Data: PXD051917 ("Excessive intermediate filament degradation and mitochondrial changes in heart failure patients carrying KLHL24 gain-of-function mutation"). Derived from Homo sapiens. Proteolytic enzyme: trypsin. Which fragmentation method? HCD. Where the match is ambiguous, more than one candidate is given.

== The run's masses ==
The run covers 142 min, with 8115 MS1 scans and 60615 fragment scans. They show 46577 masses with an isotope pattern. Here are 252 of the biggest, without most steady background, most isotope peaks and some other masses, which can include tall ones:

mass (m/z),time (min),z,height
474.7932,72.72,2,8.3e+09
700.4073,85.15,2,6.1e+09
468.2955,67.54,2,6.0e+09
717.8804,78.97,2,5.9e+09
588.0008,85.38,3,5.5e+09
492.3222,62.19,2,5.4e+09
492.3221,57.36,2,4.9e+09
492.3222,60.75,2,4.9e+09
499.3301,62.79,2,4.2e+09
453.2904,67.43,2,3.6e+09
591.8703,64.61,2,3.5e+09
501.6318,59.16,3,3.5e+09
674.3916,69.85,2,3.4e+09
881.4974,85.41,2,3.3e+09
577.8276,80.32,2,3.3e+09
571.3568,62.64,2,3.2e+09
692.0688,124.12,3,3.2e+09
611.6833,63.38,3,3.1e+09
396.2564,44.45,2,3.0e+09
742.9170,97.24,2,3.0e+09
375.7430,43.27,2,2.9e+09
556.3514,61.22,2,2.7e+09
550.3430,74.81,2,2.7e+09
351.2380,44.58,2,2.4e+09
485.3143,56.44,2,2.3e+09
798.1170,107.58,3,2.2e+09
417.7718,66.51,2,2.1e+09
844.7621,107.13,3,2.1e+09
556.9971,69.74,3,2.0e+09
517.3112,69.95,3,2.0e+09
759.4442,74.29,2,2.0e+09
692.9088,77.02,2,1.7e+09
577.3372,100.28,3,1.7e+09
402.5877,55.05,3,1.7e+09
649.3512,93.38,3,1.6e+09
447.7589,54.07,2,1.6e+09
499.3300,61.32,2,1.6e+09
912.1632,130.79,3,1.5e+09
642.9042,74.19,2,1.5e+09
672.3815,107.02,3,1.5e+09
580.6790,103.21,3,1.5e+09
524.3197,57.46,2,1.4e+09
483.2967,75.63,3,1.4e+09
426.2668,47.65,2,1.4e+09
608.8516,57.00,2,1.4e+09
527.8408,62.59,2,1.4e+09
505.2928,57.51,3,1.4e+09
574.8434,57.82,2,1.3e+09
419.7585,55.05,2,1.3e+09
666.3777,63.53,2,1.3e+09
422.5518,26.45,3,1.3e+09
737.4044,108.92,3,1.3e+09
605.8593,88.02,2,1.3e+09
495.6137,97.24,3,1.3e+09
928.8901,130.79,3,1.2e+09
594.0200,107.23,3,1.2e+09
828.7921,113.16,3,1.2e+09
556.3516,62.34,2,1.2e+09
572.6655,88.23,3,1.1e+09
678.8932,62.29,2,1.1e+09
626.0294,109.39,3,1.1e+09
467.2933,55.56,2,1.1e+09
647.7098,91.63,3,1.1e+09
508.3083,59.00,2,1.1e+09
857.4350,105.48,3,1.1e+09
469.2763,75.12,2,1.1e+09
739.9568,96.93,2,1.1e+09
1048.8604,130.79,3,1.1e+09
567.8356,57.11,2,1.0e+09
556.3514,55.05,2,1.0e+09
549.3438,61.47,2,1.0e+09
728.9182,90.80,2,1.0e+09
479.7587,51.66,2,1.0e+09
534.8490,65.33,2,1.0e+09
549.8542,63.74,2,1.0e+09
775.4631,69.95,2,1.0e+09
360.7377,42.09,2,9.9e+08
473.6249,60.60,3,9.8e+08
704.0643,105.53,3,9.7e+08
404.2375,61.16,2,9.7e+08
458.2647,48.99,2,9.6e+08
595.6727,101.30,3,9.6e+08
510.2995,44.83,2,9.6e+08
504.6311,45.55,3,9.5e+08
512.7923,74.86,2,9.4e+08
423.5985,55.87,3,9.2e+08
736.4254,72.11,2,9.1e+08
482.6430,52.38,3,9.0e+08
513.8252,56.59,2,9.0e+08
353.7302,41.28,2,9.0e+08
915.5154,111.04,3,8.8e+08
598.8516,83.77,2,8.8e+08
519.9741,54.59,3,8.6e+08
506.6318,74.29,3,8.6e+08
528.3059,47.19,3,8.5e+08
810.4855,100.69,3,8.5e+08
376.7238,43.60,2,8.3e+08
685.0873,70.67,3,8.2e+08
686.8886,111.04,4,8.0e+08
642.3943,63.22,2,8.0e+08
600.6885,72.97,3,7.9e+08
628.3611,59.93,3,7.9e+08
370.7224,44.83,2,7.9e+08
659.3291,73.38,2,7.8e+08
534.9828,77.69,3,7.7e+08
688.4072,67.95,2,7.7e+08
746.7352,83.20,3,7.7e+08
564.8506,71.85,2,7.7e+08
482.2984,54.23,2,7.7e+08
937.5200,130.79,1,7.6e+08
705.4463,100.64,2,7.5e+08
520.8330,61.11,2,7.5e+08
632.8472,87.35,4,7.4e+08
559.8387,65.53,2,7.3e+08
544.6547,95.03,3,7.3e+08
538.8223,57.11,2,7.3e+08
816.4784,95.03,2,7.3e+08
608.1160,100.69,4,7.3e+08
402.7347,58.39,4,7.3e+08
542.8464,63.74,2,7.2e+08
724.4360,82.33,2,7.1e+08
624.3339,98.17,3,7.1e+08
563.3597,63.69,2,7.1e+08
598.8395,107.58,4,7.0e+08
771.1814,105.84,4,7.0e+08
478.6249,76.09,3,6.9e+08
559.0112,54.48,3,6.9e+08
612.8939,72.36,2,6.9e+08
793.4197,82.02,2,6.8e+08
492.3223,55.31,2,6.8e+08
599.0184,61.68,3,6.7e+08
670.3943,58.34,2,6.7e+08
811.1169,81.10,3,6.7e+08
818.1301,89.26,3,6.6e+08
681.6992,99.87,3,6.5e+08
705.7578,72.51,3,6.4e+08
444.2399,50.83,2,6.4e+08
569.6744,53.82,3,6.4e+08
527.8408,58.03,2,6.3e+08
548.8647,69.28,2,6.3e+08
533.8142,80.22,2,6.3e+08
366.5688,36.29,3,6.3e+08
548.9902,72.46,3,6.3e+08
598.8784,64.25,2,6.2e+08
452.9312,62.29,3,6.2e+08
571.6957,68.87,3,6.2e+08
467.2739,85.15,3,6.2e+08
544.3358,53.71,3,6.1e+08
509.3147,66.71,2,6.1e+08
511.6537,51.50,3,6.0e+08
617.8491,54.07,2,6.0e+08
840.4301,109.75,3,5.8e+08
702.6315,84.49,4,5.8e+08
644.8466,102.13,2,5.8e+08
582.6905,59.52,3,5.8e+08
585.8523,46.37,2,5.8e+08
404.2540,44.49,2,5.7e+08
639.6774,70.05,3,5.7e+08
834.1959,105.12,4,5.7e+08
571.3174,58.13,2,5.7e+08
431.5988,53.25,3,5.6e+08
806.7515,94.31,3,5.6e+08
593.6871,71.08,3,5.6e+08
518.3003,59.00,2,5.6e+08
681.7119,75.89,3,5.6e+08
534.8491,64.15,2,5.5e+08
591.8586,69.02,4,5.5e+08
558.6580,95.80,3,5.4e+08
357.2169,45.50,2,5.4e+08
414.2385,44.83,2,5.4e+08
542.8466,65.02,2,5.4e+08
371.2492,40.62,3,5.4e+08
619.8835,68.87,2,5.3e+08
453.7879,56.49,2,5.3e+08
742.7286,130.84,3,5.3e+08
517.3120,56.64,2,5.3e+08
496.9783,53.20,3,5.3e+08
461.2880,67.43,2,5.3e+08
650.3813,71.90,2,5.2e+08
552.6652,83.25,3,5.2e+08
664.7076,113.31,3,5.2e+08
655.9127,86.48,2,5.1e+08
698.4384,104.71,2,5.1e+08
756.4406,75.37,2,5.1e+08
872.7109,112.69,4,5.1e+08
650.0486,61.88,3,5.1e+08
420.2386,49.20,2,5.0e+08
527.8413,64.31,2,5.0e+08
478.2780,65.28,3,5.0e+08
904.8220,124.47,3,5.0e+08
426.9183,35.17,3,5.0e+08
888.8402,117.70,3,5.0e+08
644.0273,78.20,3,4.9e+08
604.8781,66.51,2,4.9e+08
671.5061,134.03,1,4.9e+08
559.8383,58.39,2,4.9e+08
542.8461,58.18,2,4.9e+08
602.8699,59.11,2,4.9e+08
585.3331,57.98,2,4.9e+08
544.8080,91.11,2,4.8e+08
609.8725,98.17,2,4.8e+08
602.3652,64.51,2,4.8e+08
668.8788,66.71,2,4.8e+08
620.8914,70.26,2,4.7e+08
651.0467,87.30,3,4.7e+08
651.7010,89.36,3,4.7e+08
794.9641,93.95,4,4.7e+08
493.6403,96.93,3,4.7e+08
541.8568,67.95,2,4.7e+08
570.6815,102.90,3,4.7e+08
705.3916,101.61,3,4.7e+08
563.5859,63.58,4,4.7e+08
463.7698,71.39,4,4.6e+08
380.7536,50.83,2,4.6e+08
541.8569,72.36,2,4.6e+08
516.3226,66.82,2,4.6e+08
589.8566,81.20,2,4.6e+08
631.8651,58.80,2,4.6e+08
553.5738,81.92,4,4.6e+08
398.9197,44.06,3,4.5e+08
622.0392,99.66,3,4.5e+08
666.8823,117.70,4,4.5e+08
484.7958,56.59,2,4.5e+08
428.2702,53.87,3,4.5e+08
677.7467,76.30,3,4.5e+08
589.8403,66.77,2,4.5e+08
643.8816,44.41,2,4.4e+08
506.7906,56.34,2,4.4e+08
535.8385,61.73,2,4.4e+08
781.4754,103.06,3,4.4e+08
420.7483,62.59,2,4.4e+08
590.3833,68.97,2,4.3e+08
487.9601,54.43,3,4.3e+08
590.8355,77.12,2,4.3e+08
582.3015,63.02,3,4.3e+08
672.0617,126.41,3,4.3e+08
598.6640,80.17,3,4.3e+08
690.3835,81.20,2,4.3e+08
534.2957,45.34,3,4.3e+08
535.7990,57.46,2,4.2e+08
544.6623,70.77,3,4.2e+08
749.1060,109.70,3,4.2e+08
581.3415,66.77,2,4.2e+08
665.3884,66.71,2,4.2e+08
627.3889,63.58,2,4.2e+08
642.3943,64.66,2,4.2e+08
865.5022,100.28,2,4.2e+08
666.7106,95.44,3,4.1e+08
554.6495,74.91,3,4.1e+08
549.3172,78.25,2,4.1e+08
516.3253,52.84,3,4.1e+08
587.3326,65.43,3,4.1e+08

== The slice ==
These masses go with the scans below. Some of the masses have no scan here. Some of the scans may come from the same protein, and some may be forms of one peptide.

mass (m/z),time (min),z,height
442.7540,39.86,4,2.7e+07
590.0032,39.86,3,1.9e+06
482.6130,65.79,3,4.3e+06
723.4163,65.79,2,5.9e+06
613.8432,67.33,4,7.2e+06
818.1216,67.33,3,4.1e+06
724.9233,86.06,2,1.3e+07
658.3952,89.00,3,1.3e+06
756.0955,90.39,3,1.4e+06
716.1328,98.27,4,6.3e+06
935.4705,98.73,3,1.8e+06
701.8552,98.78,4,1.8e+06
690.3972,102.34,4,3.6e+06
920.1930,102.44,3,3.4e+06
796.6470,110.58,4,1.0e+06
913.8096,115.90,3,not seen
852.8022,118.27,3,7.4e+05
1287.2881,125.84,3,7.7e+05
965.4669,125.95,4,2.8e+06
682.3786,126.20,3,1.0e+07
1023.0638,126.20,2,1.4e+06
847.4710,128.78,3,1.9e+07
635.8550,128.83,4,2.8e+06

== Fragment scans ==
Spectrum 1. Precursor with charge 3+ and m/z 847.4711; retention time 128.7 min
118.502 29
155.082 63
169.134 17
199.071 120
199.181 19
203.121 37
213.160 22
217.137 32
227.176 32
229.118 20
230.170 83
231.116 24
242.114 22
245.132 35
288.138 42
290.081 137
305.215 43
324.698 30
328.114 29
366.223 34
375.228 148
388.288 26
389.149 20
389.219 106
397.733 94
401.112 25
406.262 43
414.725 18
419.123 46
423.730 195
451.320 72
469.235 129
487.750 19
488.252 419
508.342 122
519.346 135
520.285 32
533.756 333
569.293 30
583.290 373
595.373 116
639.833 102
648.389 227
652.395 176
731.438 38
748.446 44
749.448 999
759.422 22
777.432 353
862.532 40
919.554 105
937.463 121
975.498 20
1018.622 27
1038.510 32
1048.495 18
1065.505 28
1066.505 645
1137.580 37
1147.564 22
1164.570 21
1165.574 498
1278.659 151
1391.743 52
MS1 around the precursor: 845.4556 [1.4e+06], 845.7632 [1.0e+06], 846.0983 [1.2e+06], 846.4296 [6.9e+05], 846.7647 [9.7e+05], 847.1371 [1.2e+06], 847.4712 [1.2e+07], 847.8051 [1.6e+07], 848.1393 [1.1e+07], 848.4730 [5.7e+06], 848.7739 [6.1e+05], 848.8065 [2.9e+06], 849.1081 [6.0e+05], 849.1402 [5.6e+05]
Ion assignments: {"y_1": 451.320, "y_2": 508.342, "y_3": 595.373, "y_4": 652.395, "y_5": 749.448, "y_5++": 375.228, "y_6": 862.532, "y_7": 919.554, "y_8": 1018.622, "b_1": 406.262, "b_2": 519.346, "b_3": 648.389, "b_4": 777.432, "b_5": 937.463, "b_6": 1066.505, "b_7": 1165.574, "b_8": 1278.659, "b_9": 1391.743, "y_5-H2O": 731.438, "y_5-H2O++": 366.223, "b_4-H2O": 759.422, "b_6-H2O": 1048.495, "b_7-H2O": 1147.564, "a_6": 1038.510, "a_7": 1137.580, "PG internal": 155.082, "IL-CO internal": 199.181, "MV-CO internal": 203.121, "VI internal": 213.160, "LM-CO internal": 217.137, "IL internal": 227.176, "EV internal": 229.118, "MV internal": 231.116, "PGS internal": 242.114, "LM internal": 245.132, "MVG internal": 288.138, "EC(+57.02) internal": 290.081, "C(+57.02)EV internal": 389.149, "EEC(+57.02)-H2O internal": 401.112, "EEC(+57.02) internal": 419.123, "intact tag": 305.215}
Peptide: (+304.21)-TIEEC(+57.02)EVILMVGLPGSGK(+304.21)
Reliability: 0.99
Protein: Heterogeneous nuclear ribonucleoprotein U-like protein 2 (HNRNPUL2, Q1KMD3)

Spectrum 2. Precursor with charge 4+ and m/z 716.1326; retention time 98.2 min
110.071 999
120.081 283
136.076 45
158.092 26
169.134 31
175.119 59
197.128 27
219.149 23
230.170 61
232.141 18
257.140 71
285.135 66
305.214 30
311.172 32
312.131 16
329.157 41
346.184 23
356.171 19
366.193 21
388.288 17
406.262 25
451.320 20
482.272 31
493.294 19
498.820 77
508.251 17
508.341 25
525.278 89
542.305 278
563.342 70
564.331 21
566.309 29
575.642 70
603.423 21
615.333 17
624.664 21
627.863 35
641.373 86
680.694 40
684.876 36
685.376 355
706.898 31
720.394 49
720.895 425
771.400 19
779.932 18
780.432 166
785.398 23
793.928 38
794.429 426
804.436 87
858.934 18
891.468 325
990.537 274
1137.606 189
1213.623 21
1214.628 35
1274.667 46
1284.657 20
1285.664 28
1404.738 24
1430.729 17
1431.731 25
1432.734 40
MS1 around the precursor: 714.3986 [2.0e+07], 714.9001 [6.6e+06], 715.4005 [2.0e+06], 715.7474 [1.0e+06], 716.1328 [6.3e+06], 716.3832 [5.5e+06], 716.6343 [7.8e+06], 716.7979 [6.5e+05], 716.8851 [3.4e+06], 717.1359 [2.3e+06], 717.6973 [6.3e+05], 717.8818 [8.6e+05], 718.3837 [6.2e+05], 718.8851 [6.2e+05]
Ion assignments: {"y_1": 175.119, "y_2": 232.141, "y_3": 346.184, "y_5": 542.305, "y_6": 641.373, "y_7": 804.436, "y_8": 891.468, "y_9": 990.537, "y_10": 1137.606, "y_11": 1274.667, "b_1": 406.262, "b_2": 493.294, "b_3": 564.331, "b_4++": 498.820, "b_5++": 563.342, "b_6++": 627.863, "b_7++": 685.376, "b_8++": 720.895, "b_9++": 794.429, "b_10+++": 575.642, "b_11+++": 624.664, "y_1-NH3": 158.092, "y_3-NH3": 329.157, "y_5-NH3": 525.278, "VP-CO internal": 169.134, "VP internal": 197.128, "FH-CO internal": 257.140, "FH internal": 285.135, "PVN internal": 311.172, "AFH internal": 356.171, "Imm-H": 110.071, "Imm-F": 120.081, "Imm-Y": 136.076, "intact tag": 305.214}
Peptide: (+304.21)-TSAK(+304.21)EEDAFHFVSYVPVNGR
Reliability: 0.99
Protein: Ubiquitin carboxyl-terminal hydrolase isozyme L5 (UCHL5, Q9Y5K5)

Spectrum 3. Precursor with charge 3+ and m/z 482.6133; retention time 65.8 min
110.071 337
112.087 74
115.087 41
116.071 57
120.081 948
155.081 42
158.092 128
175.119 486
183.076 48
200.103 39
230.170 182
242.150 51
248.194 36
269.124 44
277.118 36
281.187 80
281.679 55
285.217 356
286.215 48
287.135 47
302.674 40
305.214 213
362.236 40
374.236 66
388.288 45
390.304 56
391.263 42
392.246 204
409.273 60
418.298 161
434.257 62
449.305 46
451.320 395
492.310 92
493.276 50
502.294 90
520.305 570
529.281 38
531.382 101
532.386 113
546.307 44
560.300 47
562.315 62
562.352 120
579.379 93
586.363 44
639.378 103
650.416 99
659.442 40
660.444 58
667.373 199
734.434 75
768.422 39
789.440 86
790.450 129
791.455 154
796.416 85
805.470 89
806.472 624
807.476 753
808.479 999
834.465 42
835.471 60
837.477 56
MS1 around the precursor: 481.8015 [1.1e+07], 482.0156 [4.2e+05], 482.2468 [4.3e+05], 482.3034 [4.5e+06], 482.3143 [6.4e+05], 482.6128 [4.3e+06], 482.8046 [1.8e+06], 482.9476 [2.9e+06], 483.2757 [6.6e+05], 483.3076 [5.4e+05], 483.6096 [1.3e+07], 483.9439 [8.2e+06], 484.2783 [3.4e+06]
Ion assignments: {"y_1": 451.320, "y_2": 579.379, "y_3": 650.416, "b_1": 392.246, "b_2": 520.305, "b_3": 667.373, "b_4": 796.416, "y_2-NH3": 562.352, "y_2-NH3++": 281.679, "b_2-H2O": 502.294, "a_2": 492.310, "a_3": 639.378, "a_4": 768.422, "Imm-F": 120.081, "intact tag": 305.214}
Peptide: (+304.21)-SQFEAQK(+304.21)
Reliability: 0.99
Protein: Isocitrate dehydrogenase [NADP] cytoplasmic (IDH1, O75874)

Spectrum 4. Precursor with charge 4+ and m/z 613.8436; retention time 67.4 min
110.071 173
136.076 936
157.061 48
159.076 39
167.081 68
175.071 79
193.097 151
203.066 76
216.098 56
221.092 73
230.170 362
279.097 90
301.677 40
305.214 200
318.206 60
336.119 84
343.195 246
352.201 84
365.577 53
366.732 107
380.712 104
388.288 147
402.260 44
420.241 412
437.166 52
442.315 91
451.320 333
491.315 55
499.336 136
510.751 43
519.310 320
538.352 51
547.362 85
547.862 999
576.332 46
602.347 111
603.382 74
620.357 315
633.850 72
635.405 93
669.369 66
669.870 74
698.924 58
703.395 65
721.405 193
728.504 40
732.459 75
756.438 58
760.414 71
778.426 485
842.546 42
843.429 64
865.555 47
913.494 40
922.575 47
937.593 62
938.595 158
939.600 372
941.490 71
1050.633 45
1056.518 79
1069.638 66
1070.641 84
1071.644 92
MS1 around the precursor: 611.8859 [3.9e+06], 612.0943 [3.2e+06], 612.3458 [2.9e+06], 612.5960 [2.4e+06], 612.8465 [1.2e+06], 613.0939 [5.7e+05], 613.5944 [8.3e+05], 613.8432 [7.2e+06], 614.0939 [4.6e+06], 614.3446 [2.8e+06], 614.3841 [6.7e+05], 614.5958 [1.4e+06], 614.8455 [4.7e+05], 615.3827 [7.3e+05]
Ion assignments: {"y_1": 451.320, "y_2++": 442.315, "y_3++": 499.336, "y_4++": 547.862, "y_4+++": 365.577, "y_7++": 698.924, "y_8++": 756.438, "b_1": 420.241, "b_2": 519.310, "b_3": 620.357, "b_4": 721.405, "b_5": 778.426, "b_6": 941.490, "b_7": 1056.518, "y_5-NH3++": 603.382, "b_3-H2O": 602.347, "b_4-H2O": 703.395, "b_5-H2O": 760.414, "a_2": 491.315, "a_6": 913.494, "SS-H2O internal": 157.061, "TG internal": 159.076, "SS internal": 175.071, "GY-CO internal": 193.097, "DS internal": 203.066, "SQ internal": 216.098, "GY internal": 221.092, "YD internal": 279.097, "GYD internal": 336.119, "TGYD internal": 437.166, "Imm-Y": 136.076, "intact tag": 305.214}
Peptide: (+304.21)-DVTTGYDSSQPNK(+304.21)K(+304.21)
Reliability: 0.99
Protein: Glucose 1,6-bisphosphate synthase (PGM2L1, Q6PCE3)

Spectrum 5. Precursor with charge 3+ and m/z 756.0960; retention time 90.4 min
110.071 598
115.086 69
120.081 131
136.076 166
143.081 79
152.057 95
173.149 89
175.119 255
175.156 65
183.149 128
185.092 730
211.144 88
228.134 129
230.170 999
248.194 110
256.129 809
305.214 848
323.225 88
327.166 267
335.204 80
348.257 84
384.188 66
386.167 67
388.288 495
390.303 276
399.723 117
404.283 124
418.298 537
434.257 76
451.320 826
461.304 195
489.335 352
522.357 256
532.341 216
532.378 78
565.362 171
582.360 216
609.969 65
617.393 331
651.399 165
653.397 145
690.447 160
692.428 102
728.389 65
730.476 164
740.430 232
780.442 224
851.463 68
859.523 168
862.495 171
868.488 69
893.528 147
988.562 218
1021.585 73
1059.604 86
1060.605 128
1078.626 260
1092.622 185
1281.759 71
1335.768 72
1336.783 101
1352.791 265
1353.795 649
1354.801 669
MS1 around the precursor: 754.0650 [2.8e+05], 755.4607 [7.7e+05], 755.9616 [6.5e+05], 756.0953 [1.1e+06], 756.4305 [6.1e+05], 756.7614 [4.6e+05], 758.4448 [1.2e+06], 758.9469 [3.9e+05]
Ion assignments: {"y_1": 451.320, "y_2": 582.360, "y_3": 653.397, "y_4": 740.430, "y_5": 868.488, "y_7": 1078.626, "b_2": 185.092, "b_3": 256.129, "b_4": 327.166, "b_5": 384.188, "y_5-NH3": 851.463, "y_7-H2O": 1060.605, "a_3": 228.134, "GTVK(+304.21) internal": 690.447, "intact tag": 305.214}
Peptide: (+42.01)-AAAAGDGTVK(+304.21)PLQSAMK(+304.21)
Reliability: 0.99
Protein: VPS9 domain-containing protein 1 (VPS9D1, Q9Y2B5)
Likely interfering peptide: (+304.21)-LAQLEEAK(+304.21), 2+, precursor 755.46. Ions: b_2 489.335, y_2 522.357, b_3 617.393, y_3 651.399, b_4 730.476, y_4 780.442, b_5 859.523, y_5 893.528, b_6 988.562, y_6 1021.585, b_7 1059.604, y_7 1092.622

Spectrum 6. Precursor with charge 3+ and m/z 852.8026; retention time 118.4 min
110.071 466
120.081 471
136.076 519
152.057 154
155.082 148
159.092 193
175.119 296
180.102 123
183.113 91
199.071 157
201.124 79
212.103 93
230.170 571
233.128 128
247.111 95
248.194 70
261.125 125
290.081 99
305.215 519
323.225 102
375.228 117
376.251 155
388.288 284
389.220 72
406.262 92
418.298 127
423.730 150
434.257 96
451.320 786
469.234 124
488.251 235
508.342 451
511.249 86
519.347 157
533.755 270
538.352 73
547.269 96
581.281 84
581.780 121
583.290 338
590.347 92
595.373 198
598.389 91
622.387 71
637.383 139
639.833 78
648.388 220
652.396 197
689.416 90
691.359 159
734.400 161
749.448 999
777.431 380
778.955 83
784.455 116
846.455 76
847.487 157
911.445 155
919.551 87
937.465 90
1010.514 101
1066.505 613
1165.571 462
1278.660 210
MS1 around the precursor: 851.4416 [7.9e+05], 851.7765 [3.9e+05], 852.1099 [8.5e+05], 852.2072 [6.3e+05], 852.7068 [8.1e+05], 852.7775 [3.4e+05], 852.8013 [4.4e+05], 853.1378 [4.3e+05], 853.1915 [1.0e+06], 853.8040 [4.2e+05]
Against scan 1, the neutral mass is about 15.99 Da heavier. Recurring here: that scan's b_8, y_1, y_2, y_3, y_4, y_5, y_5++ and y_7.
Ion assignments: {"y_1": 451.320, "y_2": 508.342, "y_3": 595.373, "y_4": 652.396, "y_5": 749.448, "y_5++": 375.228, "y_7": 919.551, "b_1": 406.262, "b_2": 519.347, "b_3": 648.388, "b_4": 777.431, "b_5": 937.465, "b_6": 1066.505, "b_7": 1165.571, "b_8": 1278.660, "intact tag": 305.215}
Peptide: (+304.21)-TIEEC(+57.02)EVILM(+15.99)VGLPGSGK(+304.21)
Reliability: 0.99
Protein: Heterogeneous nuclear ribonucleoprotein U-like protein 2 (HNRNPUL2, Q1KMD3)

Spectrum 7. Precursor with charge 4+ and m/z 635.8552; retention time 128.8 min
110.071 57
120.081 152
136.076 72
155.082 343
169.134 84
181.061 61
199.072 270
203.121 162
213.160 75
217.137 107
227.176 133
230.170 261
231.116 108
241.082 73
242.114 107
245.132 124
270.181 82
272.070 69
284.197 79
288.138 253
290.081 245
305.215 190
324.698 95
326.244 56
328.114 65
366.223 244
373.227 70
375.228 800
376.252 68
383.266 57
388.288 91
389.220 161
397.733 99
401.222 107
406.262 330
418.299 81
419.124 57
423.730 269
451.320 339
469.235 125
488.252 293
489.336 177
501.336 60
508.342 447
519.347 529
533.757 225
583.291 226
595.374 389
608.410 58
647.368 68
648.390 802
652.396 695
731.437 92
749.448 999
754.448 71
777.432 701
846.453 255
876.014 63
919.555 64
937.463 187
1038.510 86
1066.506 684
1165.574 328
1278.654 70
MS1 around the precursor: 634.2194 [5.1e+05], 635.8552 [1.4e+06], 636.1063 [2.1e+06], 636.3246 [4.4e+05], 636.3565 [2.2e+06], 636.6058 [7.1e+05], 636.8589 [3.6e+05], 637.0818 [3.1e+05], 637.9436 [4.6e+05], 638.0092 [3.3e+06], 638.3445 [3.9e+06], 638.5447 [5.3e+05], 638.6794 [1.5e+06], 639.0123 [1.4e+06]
The same neutral mass as scan 1, in a different charge state and at about the same time. Shared peaks include scan 1's b_8, y_1, y_2, y_3, y_4, y_5, y_5++ and y_7.
Ion assignments: {"y_1": 451.320, "y_2": 508.342, "y_3": 595.374, "y_4": 652.396, "y_5": 749.448, "y_5++": 375.228, "y_7": 919.555, "b_1": 406.262, "b_2": 519.347, "b_3": 648.390, "b_4": 777.432, "b_5": 937.463, "b_6": 1066.506, "b_7": 1165.574, "b_8": 1278.654, "y_5-H2O": 731.437, "y_5-H2O++": 366.223, "b_2-H2O": 501.336, "a_6": 1038.510, "PG internal": 155.082, "MV-CO internal": 203.121, "VI internal": 213.160, "LM-CO internal": 217.137, "IL internal": 227.176, "MV internal": 231.116, "PGS internal": 242.114, "LM internal": 245.132, "VGL internal": 270.181, "EC(+57.02)-H2O internal": 272.070, "MVG internal": 288.138, "EC(+57.02) internal": 290.081, "VIL internal": 326.244, "LMVG internal": 401.222, "EEC(+57.02) internal": 419.124, "intact tag": 305.215}
Peptide: (+304.21)-TIEEC(+57.02)EVILMVGLPGSGK(+304.21)
Reliability: 0.99
Protein: Heterogeneous nuclear ribonucleoprotein U-like protein 2 (HNRNPUL2, Q1KMD3)

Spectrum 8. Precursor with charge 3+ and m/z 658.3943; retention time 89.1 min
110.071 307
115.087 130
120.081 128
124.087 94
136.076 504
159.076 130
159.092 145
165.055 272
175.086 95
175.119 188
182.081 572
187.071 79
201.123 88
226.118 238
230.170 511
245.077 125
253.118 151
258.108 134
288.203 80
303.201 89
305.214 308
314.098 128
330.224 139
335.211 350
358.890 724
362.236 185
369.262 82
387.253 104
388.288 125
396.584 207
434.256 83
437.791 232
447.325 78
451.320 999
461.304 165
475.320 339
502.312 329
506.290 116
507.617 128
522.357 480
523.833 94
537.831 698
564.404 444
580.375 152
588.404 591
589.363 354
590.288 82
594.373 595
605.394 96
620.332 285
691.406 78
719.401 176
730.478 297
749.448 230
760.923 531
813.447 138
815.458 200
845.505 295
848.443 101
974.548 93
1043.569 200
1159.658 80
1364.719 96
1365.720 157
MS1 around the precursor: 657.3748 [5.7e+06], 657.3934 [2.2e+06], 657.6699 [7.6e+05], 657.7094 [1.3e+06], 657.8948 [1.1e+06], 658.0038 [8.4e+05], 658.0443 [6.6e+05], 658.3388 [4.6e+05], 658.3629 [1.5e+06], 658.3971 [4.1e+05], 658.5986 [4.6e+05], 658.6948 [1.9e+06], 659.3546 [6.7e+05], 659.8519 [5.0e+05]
Ion assignments: {"y_1": 451.320, "y_2": 564.404, "b_1": 362.236, "b_2": 461.304, "b_3": 589.363, "b_5": 815.458, "intact tag": 305.214}
Peptide: (+304.21)-GVQPEPQLQQLK(+304.21)
Reliability: 0.99
Protein: VPS9 domain-containing protein 1 (VPS9D1, Q9Y2B5)
Likely interfering peptide: (+304.21)-GILAADESVGSM(+15.99)AK(+304.21), 3+, precursor 658.37. Ions: b_2 475.320, y_2 522.357, b_3 588.404, b_5 730.478, y_5 813.447, b_6 845.505, b_7 974.548

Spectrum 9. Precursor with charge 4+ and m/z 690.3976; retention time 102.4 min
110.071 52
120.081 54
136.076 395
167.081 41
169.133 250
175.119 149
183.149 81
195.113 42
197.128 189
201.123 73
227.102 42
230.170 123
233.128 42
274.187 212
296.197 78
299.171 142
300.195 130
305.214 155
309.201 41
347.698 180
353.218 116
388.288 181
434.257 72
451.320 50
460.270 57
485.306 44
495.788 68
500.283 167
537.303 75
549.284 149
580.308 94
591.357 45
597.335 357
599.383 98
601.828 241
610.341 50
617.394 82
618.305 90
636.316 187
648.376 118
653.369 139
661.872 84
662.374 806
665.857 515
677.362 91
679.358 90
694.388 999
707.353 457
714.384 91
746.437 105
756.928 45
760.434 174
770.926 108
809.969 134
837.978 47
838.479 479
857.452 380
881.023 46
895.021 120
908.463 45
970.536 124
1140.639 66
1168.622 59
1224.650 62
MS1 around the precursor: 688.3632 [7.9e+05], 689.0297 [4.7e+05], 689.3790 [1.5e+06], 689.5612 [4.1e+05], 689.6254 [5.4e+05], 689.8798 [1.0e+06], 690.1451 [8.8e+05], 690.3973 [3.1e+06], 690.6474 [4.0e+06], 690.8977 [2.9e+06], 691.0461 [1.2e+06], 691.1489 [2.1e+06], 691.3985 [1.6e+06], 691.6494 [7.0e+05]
Ion assignments: {"y_1": 175.119, "y_2": 274.187, "y_4": 500.283, "y_5": 597.335, "y_5++": 299.171, "y_6": 694.388, "y_6++": 347.698, "y_7": 857.452, "y_8": 970.536, "y_10": 1140.639, "b_1": 434.257, "b_2": 549.284, "b_3": 636.316, "b_4": 707.353, "b_7++": 662.374, "b_9++": 760.434, "b_10++": 809.969, "b_11++": 838.479, "b_12++": 895.021, "y_5-NH3": 580.308, "y_6-NH3": 677.362, "b_3-H2O": 618.305, "b_7-H2O++": 653.369, "a_4": 679.358, "PV-CO internal": 169.133, "PP internal": 195.113, "PV internal": 197.128, "PE internal": 227.102, "PVV internal": 296.197, "PVVG internal": 353.218, "PSK(+304.21)-H2O internal": 599.383, "PSK(+304.21) internal": 617.394, "Imm-Y": 136.076, "intact tag": 305.214}
Peptide: (+304.21)-EDSAPSK(+304.21)PVVGIIYPPPEVR
Reliability: 0.99
Protein: Splicing factor 3A subunit 1 (SF3A1, Q15459)

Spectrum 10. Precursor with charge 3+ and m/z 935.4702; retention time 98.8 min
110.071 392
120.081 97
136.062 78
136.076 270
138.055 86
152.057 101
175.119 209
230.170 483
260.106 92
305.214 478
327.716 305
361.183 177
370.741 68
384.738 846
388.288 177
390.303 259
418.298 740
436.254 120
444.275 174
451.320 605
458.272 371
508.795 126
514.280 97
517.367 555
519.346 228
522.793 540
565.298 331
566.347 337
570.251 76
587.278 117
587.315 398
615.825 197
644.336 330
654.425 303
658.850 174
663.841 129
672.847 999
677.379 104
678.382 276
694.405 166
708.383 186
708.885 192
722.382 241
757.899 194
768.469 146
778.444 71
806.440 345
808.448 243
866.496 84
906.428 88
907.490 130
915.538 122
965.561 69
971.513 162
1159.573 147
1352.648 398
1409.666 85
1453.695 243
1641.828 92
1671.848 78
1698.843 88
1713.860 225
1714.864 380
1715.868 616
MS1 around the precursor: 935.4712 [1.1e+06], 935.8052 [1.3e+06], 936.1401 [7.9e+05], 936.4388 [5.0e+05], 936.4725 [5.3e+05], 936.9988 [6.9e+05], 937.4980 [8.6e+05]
Ion assignments: {"y_1": 451.320, "y_2": 566.347, "y_3": 694.405, "y_4": 808.448, "y_5": 971.513, "y_7": 1159.573, "b_1": 418.298, "b_2": 517.367, "b_3": 654.425, "b_3++": 327.716, "b_4": 768.469, "b_4++": 384.738, "b_5": 915.538, "b_5++": 458.272, "b_6++": 522.793, "b_7++": 587.315, "b_8++": 615.825, "b_9++": 644.336, "b_10++": 672.847, "b_11++": 722.382, "b_12++": 757.899, "y_3-NH3": 677.379, "b_6-NH3++": 514.280, "b_10-H2O++": 663.841, "a_1": 390.303, "AMG internal": 260.106, "Imm-H": 110.071, "Imm-F": 120.081, "Imm-Y": 136.076, "intact tag": 305.214}
Peptide: (+304.21)-LVHNFEEGGGVAMGMYNQDK(+304.21)
Reliability: 0.99
Protein: Isocitrate dehydrogenase [NADP] cytoplasmic (IDH1, O75874)

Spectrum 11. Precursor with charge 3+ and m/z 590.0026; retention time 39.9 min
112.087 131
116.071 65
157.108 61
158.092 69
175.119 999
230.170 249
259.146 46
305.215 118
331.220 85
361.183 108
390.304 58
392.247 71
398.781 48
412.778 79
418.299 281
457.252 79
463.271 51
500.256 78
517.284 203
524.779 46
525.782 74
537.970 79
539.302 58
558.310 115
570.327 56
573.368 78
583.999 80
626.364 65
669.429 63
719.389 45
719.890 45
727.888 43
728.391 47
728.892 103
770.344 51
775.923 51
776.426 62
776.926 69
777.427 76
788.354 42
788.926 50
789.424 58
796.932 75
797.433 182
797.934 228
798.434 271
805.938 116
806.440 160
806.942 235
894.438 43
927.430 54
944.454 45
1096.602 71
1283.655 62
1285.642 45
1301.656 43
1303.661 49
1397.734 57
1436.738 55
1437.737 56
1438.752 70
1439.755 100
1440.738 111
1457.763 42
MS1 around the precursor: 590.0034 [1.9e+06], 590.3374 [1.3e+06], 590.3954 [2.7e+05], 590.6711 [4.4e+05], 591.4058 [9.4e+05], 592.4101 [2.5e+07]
Ion assignments: {"y_1": 175.119, "y_2": 331.220, "y_4": 517.284, "y_4++": 259.146, "y_9": 944.454, "b_1": 392.247, "b_2++": 412.778, "b_7++": 626.364, "b_9++": 719.389, "y_1-H2O": 157.108, "y_1-NH3": 158.092, "y_4-NH3": 500.256, "y_9-NH3": 927.430, "b_10-NH3++": 788.926, "parent-H2O+++": 583.999, "Imm-R-NH3": 112.087, "intact tag": 305.215, "b_9++ iso1": 719.890, "b_10-NH3++ iso1": 789.424}
Peptide: (+304.21)-SK(+304.21)PAGSDGERR
Reliability: 0.95
Protein: Heterogeneous nuclear ribonucleoprotein U-like protein 2 (HNRNPUL2, Q1KMD3)

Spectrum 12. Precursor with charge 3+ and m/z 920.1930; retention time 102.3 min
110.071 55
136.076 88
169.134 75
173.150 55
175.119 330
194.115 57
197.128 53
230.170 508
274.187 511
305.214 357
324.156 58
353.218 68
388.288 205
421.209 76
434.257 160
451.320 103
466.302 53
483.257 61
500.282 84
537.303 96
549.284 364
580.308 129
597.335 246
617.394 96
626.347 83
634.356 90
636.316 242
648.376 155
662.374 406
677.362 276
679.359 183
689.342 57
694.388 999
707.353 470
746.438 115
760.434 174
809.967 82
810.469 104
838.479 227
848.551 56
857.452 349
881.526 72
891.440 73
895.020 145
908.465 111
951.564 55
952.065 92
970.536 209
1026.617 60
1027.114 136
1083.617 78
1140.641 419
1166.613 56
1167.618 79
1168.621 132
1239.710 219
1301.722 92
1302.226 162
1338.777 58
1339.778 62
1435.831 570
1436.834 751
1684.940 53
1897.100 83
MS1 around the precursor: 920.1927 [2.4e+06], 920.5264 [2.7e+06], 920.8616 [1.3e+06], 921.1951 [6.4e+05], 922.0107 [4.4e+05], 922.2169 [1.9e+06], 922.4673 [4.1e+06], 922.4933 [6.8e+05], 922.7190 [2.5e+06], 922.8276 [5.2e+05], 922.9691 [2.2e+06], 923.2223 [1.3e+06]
Same neutral mass as scan 9, at another charge and at about the same time. The peaks in common include that scan's y_1, y_2, y_4, y_5, y_6, y_7, y_8 and y_10.
Ion assignments: {"y_1": 175.119, "y_2": 274.187, "y_4": 500.282, "y_5": 597.335, "y_6": 694.388, "y_7": 857.452, "y_8": 970.536, "y_9": 1083.617, "y_10": 1140.641, "y_11": 1239.710, "y_12": 1338.777, "y_13": 1435.831, "y_16++": 1026.617, "b_1": 434.257, "b_2": 549.284, "b_3": 636.316, "b_4": 707.353, "b_6": 891.440, "b_7++": 662.374, "b_9++": 760.434, "b_10++": 809.967, "b_11++": 838.479, "b_12++": 895.020, "b_13++": 951.564, "y_4-NH3": 483.257, "y_5-NH3": 580.308, "y_6-NH3": 677.362, "b_4-H2O": 689.342, "a_4": 679.359, "PV-CO internal": 169.134, "PV internal": 197.128, "PPE internal": 324.156, "PVVG internal": 353.218, "PPPE internal": 421.209, "PVVGI internal": 466.302, "PSK(+304.21) internal": 617.394, "Imm-Y": 136.076, "intact tag": 305.214, "b_10++ iso1": 810.469, "b_13++ iso1": 952.065, "y_16++ iso1": 1027.114, "y_12 iso1": 1339.778, "y_13 iso1": 1436.834}
Peptide: (+304.21)-EDSAPSK(+304.21)PVVGIIYPPPEVR
Reliability: 0.99
Protein: Splicing factor 3A subunit 1 (SF3A1, Q15459)

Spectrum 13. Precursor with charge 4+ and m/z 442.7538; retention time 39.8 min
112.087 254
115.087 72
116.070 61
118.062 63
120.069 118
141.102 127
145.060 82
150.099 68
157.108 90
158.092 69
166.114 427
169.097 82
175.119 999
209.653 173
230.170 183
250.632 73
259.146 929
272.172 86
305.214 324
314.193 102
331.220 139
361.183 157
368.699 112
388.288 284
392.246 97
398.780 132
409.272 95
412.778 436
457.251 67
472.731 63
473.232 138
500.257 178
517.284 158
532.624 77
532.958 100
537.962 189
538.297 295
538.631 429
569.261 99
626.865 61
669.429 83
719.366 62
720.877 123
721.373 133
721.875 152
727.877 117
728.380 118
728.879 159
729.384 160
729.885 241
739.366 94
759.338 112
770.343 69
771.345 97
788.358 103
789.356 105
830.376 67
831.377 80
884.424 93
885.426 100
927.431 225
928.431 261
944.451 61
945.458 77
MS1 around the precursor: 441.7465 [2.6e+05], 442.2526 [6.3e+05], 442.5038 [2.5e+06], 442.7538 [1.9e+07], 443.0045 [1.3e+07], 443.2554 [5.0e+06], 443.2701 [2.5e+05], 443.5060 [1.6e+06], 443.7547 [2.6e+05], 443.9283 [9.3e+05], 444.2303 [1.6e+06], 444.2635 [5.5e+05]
The same neutral mass as scan 11, in a different charge state and at about the same time. Recurring here: that scan's b_1, b_2++, y_1, y_2, y_4, y_4++ and y_9.
Ion assignments: {"y_1": 175.119, "y_2": 331.220, "y_2++": 166.114, "y_4": 517.284, "y_4++": 259.146, "y_9": 944.451, "y_9++": 472.731, "b_1": 392.246, "b_2++": 412.778, "y_1-H2O": 157.108, "y_1-NH3": 158.092, "y_2-NH3": 314.193, "y_4-NH3": 500.257, "y_4-NH3++": 250.632, "y_7-NH3": 759.338, "y_8-NH3": 830.376, "y_9-NH3": 927.431, "Imm-R-NH3": 112.087, "intact tag": 305.214, "y_9-NH3 iso1": 928.431}
Peptide: (+304.21)-SK(+304.21)PAGSDGERR
Reliability: 0.99
Protein: Heterogeneous nuclear ribonucleoprotein U-like protein 2 (HNRNPUL2, Q1KMD3)

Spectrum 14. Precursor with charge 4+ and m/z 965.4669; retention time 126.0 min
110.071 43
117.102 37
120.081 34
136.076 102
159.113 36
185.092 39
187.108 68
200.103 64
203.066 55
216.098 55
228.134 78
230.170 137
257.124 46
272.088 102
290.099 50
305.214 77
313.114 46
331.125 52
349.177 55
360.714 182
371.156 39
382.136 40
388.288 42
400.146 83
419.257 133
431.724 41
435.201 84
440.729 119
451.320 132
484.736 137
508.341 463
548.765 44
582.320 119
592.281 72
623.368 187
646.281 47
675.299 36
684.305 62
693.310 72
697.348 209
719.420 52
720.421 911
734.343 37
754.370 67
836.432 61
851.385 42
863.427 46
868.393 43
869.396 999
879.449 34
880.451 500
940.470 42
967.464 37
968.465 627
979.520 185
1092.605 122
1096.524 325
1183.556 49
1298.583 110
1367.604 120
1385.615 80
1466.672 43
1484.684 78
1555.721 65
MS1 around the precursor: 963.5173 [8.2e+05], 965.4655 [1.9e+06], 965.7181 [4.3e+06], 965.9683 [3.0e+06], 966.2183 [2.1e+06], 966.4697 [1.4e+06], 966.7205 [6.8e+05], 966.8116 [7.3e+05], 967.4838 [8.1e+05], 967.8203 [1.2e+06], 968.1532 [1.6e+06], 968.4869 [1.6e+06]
Ion assignments: {"y_1": 451.320, "y_2": 508.341, "y_3": 623.368, "y_4": 720.421, "y_4++": 360.714, "y_5": 880.451, "y_5++": 440.729, "y_6": 979.520, "y_7": 1092.605, "b_1": 419.257, "b_2": 582.320, "b_3": 697.348, "b_4": 754.370, "b_5": 869.396, "b_6": 968.465, "b_7": 1096.524, "b_8": 1183.556, "b_9": 1298.583, "b_10": 1385.615, "b_11": 1484.684, "b_12": 1555.721, "y_5-NH3": 863.427, "y_5-H2O++": 431.724, "b_5-H2O": 851.385, "b_10-H2O": 1367.604, "b_11-H2O": 1466.672, "a_6": 940.470, "SV-CO internal": 159.113, "SV internal": 187.108, "AQ internal": 200.103, "SD internal": 203.066, "QS internal": 216.098, "VQ internal": 228.134, "AQG internal": 257.124, "SDS-H2O internal": 272.088, "SDS internal": 290.099, "QSD-H2O internal": 313.114, "QSD internal": 331.125, "Imm-Y": 136.076, "intact tag": 305.214}
Peptide: (+304.21)-NYDGDVQSDSVAQGYGSLGMMTSVLVC(+57.02)PDGK(+304.21)
Reliability: 0.99
Protein: Isocitrate dehydrogenase [NADP] cytoplasmic (IDH1, O75874)

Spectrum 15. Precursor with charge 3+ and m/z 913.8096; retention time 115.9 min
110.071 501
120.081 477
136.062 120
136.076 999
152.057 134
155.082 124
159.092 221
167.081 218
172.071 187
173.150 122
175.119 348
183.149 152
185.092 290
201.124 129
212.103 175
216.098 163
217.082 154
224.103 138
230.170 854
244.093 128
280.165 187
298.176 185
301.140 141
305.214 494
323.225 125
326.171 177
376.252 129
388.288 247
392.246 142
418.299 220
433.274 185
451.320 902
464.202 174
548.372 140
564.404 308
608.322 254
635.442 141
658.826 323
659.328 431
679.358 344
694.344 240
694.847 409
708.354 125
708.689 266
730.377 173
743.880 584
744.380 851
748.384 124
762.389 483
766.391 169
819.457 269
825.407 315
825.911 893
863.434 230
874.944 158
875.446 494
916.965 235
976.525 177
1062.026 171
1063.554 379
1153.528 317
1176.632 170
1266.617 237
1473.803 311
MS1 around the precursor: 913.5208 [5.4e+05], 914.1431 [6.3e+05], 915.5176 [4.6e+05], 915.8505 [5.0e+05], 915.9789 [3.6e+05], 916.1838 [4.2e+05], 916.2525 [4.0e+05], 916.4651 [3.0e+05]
Ion assignments: {"y_1": 175.119, "y_6": 762.389, "y_7": 863.434, "y_8": 976.525, "y_9": 1063.554, "y_10": 1176.632, "y_13": 1473.803, "b_1": 392.246, "b_3": 608.322, "b_4": 679.358, "b_5": 766.391, "b_9": 1153.528, "b_10": 1266.617, "b_5-H2O": 748.384, "LPS-H2O internal": 280.165, "LPS internal": 298.176, "Imm-Y": 136.076, "intact tag": 305.214}
Peptide: (+304.21)-SSEASQSDGLPSLLSLTPAQQYR
Reliability: 0.99
Protein: Transcriptional activator GLI3 (GLI3, P10071)

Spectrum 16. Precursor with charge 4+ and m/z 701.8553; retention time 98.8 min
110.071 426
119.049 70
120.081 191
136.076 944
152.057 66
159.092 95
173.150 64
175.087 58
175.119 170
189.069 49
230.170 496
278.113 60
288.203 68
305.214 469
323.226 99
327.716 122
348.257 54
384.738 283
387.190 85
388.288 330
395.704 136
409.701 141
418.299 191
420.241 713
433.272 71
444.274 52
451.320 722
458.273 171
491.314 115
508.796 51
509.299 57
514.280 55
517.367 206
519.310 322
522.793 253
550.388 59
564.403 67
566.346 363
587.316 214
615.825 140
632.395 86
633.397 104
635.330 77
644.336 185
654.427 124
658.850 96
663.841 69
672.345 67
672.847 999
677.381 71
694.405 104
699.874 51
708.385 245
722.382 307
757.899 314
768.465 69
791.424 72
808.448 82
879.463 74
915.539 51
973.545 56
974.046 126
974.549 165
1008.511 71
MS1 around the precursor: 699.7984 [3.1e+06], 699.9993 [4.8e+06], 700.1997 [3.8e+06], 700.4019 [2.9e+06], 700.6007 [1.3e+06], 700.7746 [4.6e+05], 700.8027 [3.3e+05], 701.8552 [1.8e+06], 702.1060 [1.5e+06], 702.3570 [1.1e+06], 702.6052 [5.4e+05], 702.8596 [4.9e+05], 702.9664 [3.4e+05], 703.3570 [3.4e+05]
Same neutral mass as scan 10, at another charge and at about the same time. The peaks in common include that scan's b_9++, b_10++, b_11++, b_12++, y_1, y_2, y_3 and y_4.
Ion assignments: {"y_1": 451.320, "y_2": 566.346, "y_3": 694.405, "y_4": 808.448, "b_1": 418.299, "b_2": 517.367, "b_3": 654.427, "b_3++": 327.716, "b_4": 768.465, "b_4++": 384.738, "b_5": 915.539, "b_5++": 458.273, "b_6++": 522.793, "b_7++": 587.316, "b_8++": 615.825, "b_9++": 644.336, "b_10++": 672.847, "b_11++": 722.382, "b_12++": 757.899, "y_3-NH3": 677.381, "y_4-NH3": 791.424, "b_6-NH3++": 514.280, "b_9-H2O++": 635.330, "b_10-H2O++": 663.841, "MG internal": 189.069, "YN internal": 278.113, "Imm-H": 110.071, "Imm-F": 120.081, "Imm-Y": 136.076, "intact tag": 305.214}
Peptide: (+304.21)-LVHNFEEGGGVAMGMYNQDK(+304.21)
Reliability: 0.99
Protein: Isocitrate dehydrogenase [NADP] cytoplasmic (IDH1, O75874)

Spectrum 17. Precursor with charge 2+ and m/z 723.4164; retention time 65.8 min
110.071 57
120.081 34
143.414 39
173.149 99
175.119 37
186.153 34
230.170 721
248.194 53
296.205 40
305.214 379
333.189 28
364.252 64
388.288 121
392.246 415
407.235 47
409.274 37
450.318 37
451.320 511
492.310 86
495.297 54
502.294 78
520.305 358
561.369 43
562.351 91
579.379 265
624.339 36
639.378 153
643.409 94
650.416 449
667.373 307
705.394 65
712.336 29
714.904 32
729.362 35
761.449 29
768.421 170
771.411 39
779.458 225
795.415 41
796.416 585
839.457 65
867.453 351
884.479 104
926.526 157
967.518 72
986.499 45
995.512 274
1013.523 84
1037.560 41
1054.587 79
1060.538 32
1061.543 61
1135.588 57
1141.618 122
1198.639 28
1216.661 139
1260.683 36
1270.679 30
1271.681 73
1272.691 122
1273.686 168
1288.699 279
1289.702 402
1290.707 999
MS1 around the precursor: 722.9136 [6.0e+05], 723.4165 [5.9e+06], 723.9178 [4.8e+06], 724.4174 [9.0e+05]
Same neutral mass as scan 3, at another charge and at about the same time. The peaks in common include that scan's b_1, b_2, b_3, b_4, y_1, y_2 and y_3.
Ion assignments: {"y_1": 451.320, "y_2": 579.379, "y_3": 650.416, "y_4": 779.458, "y_5": 926.526, "y_6": 1054.587, "b_1": 392.246, "b_2": 520.305, "b_3": 667.373, "b_4": 796.416, "b_5": 867.453, "b_6": 995.512, "y_2-H2O": 561.369, "y_2-NH3": 562.351, "y_4-H2O": 761.449, "y_6-NH3": 1037.560, "b_2-H2O": 502.294, "a_1": 364.252, "a_2": 492.310, "a_3": 639.378, "a_4": 768.421, "a_5": 839.457, "a_6": 967.518, "parent-NH3++": 714.904, "Imm-F": 120.081, "intact tag": 305.214}
Peptide: (+304.21)-SQFEAQK(+304.21)
Reliability: 0.99
Protein: Isocitrate dehydrogenase [NADP] cytoplasmic (IDH1, O75874)

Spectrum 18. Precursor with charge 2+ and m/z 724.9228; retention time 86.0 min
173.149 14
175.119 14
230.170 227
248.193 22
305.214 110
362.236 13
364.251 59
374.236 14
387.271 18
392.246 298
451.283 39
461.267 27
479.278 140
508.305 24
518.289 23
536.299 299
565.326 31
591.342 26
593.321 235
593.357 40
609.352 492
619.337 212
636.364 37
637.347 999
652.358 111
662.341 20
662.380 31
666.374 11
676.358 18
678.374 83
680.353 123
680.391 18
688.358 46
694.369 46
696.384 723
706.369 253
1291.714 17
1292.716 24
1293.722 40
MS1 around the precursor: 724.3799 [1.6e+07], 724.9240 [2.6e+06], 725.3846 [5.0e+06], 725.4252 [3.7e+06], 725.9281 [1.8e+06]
Ion assignments: {"y_1": 175.119, "y_3": 387.271, "b_1": 362.236, "intact tag": 305.214}
Peptide: (+304.21)-GLALSNSDVIR
Reliability: 0.90
Protein: Ubiquitin carboxyl-terminal hydrolase isozyme L5 (UCHL5, Q9Y5K5)

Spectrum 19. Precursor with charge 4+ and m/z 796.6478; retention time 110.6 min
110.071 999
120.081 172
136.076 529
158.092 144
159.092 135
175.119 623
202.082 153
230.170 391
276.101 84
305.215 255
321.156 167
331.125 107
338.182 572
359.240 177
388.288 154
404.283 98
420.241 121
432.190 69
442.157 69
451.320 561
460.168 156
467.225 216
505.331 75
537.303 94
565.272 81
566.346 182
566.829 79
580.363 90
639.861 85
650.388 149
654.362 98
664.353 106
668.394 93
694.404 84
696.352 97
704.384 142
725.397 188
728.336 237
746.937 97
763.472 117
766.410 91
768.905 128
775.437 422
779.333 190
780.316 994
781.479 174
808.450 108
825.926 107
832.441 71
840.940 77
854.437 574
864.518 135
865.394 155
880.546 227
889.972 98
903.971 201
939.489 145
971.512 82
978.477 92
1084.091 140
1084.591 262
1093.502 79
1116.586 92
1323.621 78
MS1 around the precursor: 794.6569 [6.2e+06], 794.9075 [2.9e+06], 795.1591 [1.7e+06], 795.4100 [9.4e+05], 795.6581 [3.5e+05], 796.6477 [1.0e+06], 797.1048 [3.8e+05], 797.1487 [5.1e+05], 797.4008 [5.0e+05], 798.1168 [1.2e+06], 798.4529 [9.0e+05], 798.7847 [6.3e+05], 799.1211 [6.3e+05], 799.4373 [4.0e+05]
Compared with scan 16, the neutral mass is about 379.17 Da heavier. Shared peaks include scan 16's y_1, y_2, y_3 and y_4.
Ion assignments: {"y_1": 451.320, "y_2": 566.346, "y_3": 694.404, "y_4": 808.450, "y_5": 971.512, "b_1": 404.283, "b_2": 505.331, "b_3": 668.394, "b_4": 781.479, "b_5": 880.546, "b_8++": 639.861, "b_9++": 704.384, "b_10++": 768.905, "b_12++": 825.926, "b_13++": 854.437, "b_14++": 903.971, "b_15++": 939.489, "b_3-H2O": 650.388, "b_4-H2O": 763.472, "Imm-H": 110.071, "Imm-F": 120.081, "Imm-Y": 136.076, "intact tag": 305.215}
Peptide: (+304.21)-VTYLVHNFEEGGGVAMGM(+15.99)YNQDK(+304.21)
Reliability: 0.65
Other candidates: (+304.21)-VTYLVHNFEEGGGVAM(+15.99)GMYNQDK(+304.21) [0.35]
The doubt is over which residue is modified.
Protein: Isocitrate dehydrogenase [NADP] cytoplasmic (IDH1, O75874)

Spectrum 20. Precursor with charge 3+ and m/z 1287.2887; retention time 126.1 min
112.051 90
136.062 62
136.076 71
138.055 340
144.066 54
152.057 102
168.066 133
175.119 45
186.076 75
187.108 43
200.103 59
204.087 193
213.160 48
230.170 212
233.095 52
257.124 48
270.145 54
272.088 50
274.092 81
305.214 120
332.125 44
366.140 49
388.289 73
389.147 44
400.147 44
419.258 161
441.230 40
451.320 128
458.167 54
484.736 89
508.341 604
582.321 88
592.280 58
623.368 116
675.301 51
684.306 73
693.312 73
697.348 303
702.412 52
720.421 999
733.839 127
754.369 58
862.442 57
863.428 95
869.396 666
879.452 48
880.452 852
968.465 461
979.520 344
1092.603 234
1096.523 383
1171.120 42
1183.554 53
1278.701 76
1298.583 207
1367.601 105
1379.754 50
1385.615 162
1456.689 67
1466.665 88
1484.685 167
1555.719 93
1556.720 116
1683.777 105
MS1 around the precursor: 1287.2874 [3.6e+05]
Ion assignments: {"y_1": 451.320, "y_2": 508.341, "y_3": 623.368, "y_4": 720.421, "y_5": 880.452, "y_6": 979.520, "y_7": 1092.603, "y_9": 1278.701, "y_10": 1379.754, "b_1": 419.258, "b_2": 582.321, "b_3": 697.348, "b_4": 754.369, "b_5": 869.396, "b_6": 968.465, "b_7": 1096.523, "b_8": 1183.554, "b_9": 1298.583, "b_10": 1385.615, "b_11": 1484.685, "b_12": 1555.719, "b_13": 1683.777, "y_4-H2O": 702.412, "y_5-H2O": 862.442, "y_5-NH3": 863.428, "b_10-H2O": 1367.601, "b_11-H2O": 1466.665, "a_11": 1456.689, "SV internal": 187.108, "AQ internal": 200.103, "VL internal": 213.160, "MT internal": 233.095, "AQG internal": 257.124, "Imm-Y": 136.076, "intact tag": 305.214, "b_12 iso1": 1556.720}
Peptide: (+304.21)-NYDGDVQSDSVAQGYGSLGMMTSVLVC(+57.02)PDGK(+304.21) isolated at M+1
Reliability: 0.99
Protein: Isocitrate dehydrogenase [NADP] cytoplasmic (IDH1, O75874)

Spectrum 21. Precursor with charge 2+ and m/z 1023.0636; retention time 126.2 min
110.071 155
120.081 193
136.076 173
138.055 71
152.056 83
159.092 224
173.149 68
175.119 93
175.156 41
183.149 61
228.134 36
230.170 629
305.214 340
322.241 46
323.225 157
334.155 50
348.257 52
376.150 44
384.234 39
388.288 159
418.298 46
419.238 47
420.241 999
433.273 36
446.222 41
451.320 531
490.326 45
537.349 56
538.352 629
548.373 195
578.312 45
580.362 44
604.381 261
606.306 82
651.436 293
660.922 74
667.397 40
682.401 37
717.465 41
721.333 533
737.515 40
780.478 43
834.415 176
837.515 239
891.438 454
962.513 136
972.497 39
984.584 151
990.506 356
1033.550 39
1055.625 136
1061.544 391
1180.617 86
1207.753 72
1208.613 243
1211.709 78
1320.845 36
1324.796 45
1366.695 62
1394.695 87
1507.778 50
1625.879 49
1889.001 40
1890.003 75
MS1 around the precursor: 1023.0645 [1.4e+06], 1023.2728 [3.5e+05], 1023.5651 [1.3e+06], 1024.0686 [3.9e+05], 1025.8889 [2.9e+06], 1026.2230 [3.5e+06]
Ion assignments: {"y_1": 451.320, "y_2": 538.352, "y_3": 651.436, "y_4": 837.515, "y_5": 984.584, "y_6": 1055.625, "y_8": 1211.709, "y_9": 1324.796, "y_12": 1625.879, "b_1": 420.241, "b_3": 606.306, "b_4": 721.333, "b_5": 834.415, "b_6": 891.438, "b_7": 990.506, "b_8": 1061.544, "b_9": 1208.613, "b_10": 1394.695, "b_11": 1507.778, "b_7-H2O": 972.497, "a_3": 578.312, "a_7": 962.513, "a_8": 1033.550, "a_9": 1180.617, "a_10": 1366.695, "GVA internal": 228.134, "FW internal": 334.155, "Imm-F": 120.081, "Imm-W": 159.092, "intact tag": 305.214}
Peptide: (+304.21)-N(+0.98)GEDLGVAFWISK(+304.21)
Reliability: 0.99
Protein: Heterogeneous nuclear ribonucleoprotein U-like protein 2 (HNRNPUL2, Q1KMD3)

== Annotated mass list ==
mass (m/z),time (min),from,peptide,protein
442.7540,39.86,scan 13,(+304.21)-SK(+304.21)PAGSDGERR,HNRNPUL2
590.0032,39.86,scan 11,(+304.21)-SK(+304.21)PAGSDGERR,HNRNPUL2
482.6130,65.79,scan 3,(+304.21)-SQFEAQK(+304.21),IDH1
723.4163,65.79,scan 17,(+304.21)-SQFEAQK(+304.21),IDH1
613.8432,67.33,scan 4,(+304.21)-DVTTGYDSSQPNK(+304.21)K(+304.21),PGM2L1
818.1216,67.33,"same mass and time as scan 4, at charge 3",(+304.21)-DVTTGYDSSQPNK(+304.21)K(+304.21),PGM2L1
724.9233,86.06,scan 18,(+304.21)-GLALSNSDVIR,UCHL5
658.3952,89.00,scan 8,(+304.21)-GVQPEPQLQQLK(+304.21),VPS9D1
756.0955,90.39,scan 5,(+42.01)-AAAAGDGTVK(+304.21)PLQSAMK(+304.21),VPS9D1
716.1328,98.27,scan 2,(+304.21)-TSAK(+304.21)EEDAFHFVSYVPVNGR,UCHL5
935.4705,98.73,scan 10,(+304.21)-LVHNFEEGGGVAMGMYNQDK(+304.21),IDH1
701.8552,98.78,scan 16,(+304.21)-LVHNFEEGGGVAMGMYNQDK(+304.21),IDH1
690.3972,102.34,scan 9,(+304.21)-EDSAPSK(+304.21)PVVGIIYPPPEVR,SF3A1
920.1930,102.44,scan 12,(+304.21)-EDSAPSK(+304.21)PVVGIIYPPPEVR,SF3A1
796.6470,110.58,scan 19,(+304.21)-VTYLVHNFEEGGGVAMGM(+15.99)YNQDK(+304.21) (site uncertain),IDH1
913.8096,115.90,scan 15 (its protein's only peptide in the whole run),(+304.21)-SSEASQSDGLPSLLSLTPAQQYR,GLI3 (rests on one peptide)
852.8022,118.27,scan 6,(+304.21)-TIEEC(+57.02)EVILM(+15.99)VGLPGSGK(+304.21),HNRNPUL2
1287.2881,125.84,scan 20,(+304.21)-NYDGDVQSDSVAQGYGSLGMMTSVLVC(+57.02)PDGK(+304.21) isolated at M+1,IDH1
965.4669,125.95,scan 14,(+304.21)-NYDGDVQSDSVAQGYGSLGMMTSVLVC(+57.02)PDGK(+304.21),IDH1
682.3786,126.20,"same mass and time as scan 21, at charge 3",(+304.21)-N(+0.98)GEDLGVAFWISK(+304.21),HNRNPUL2
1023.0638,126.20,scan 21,(+304.21)-N(+0.98)GEDLGVAFWISK(+304.21),HNRNPUL2
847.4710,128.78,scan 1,(+304.21)-TIEEC(+57.02)EVILMVGLPGSGK(+304.21),HNRNPUL2
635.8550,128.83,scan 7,(+304.21)-TIEEC(+57.02)EVILMVGLPGSGK(+304.21),HNRNPUL2

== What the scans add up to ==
- Scans 1, 6, 7, 11, 13 and 21: 3 peptides of Heterogeneous nuclear ribonucleoprotein U-like protein 2 (HNRNPUL2, Q1KMD3). These scans cover residues 188-198, 379-391 and 448-465 of its 747 residues.
- Scans 2 and 18: 2 peptides of Ubiquitin carboxyl-terminal hydrolase isozyme L5 (UCHL5, Q9Y5K5). These scans cover residues 127-137 and 155-174 of its 329 residues.
- Scans 3, 10, 14, 16, 17, 19 and 20: 4 peptides of Isocitrate dehydrogenase [NADP] cytoplasmic (IDH1, O75874). These scans cover residues 165-187, 237-243 and 271-301 of its 414 residues.
- Scans 5 and 8: 2 peptides of VPS9 domain-containing protein 1 (VPS9D1, Q9Y2B5). These scans cover residues 2-18 and 398-409 of its 631 residues.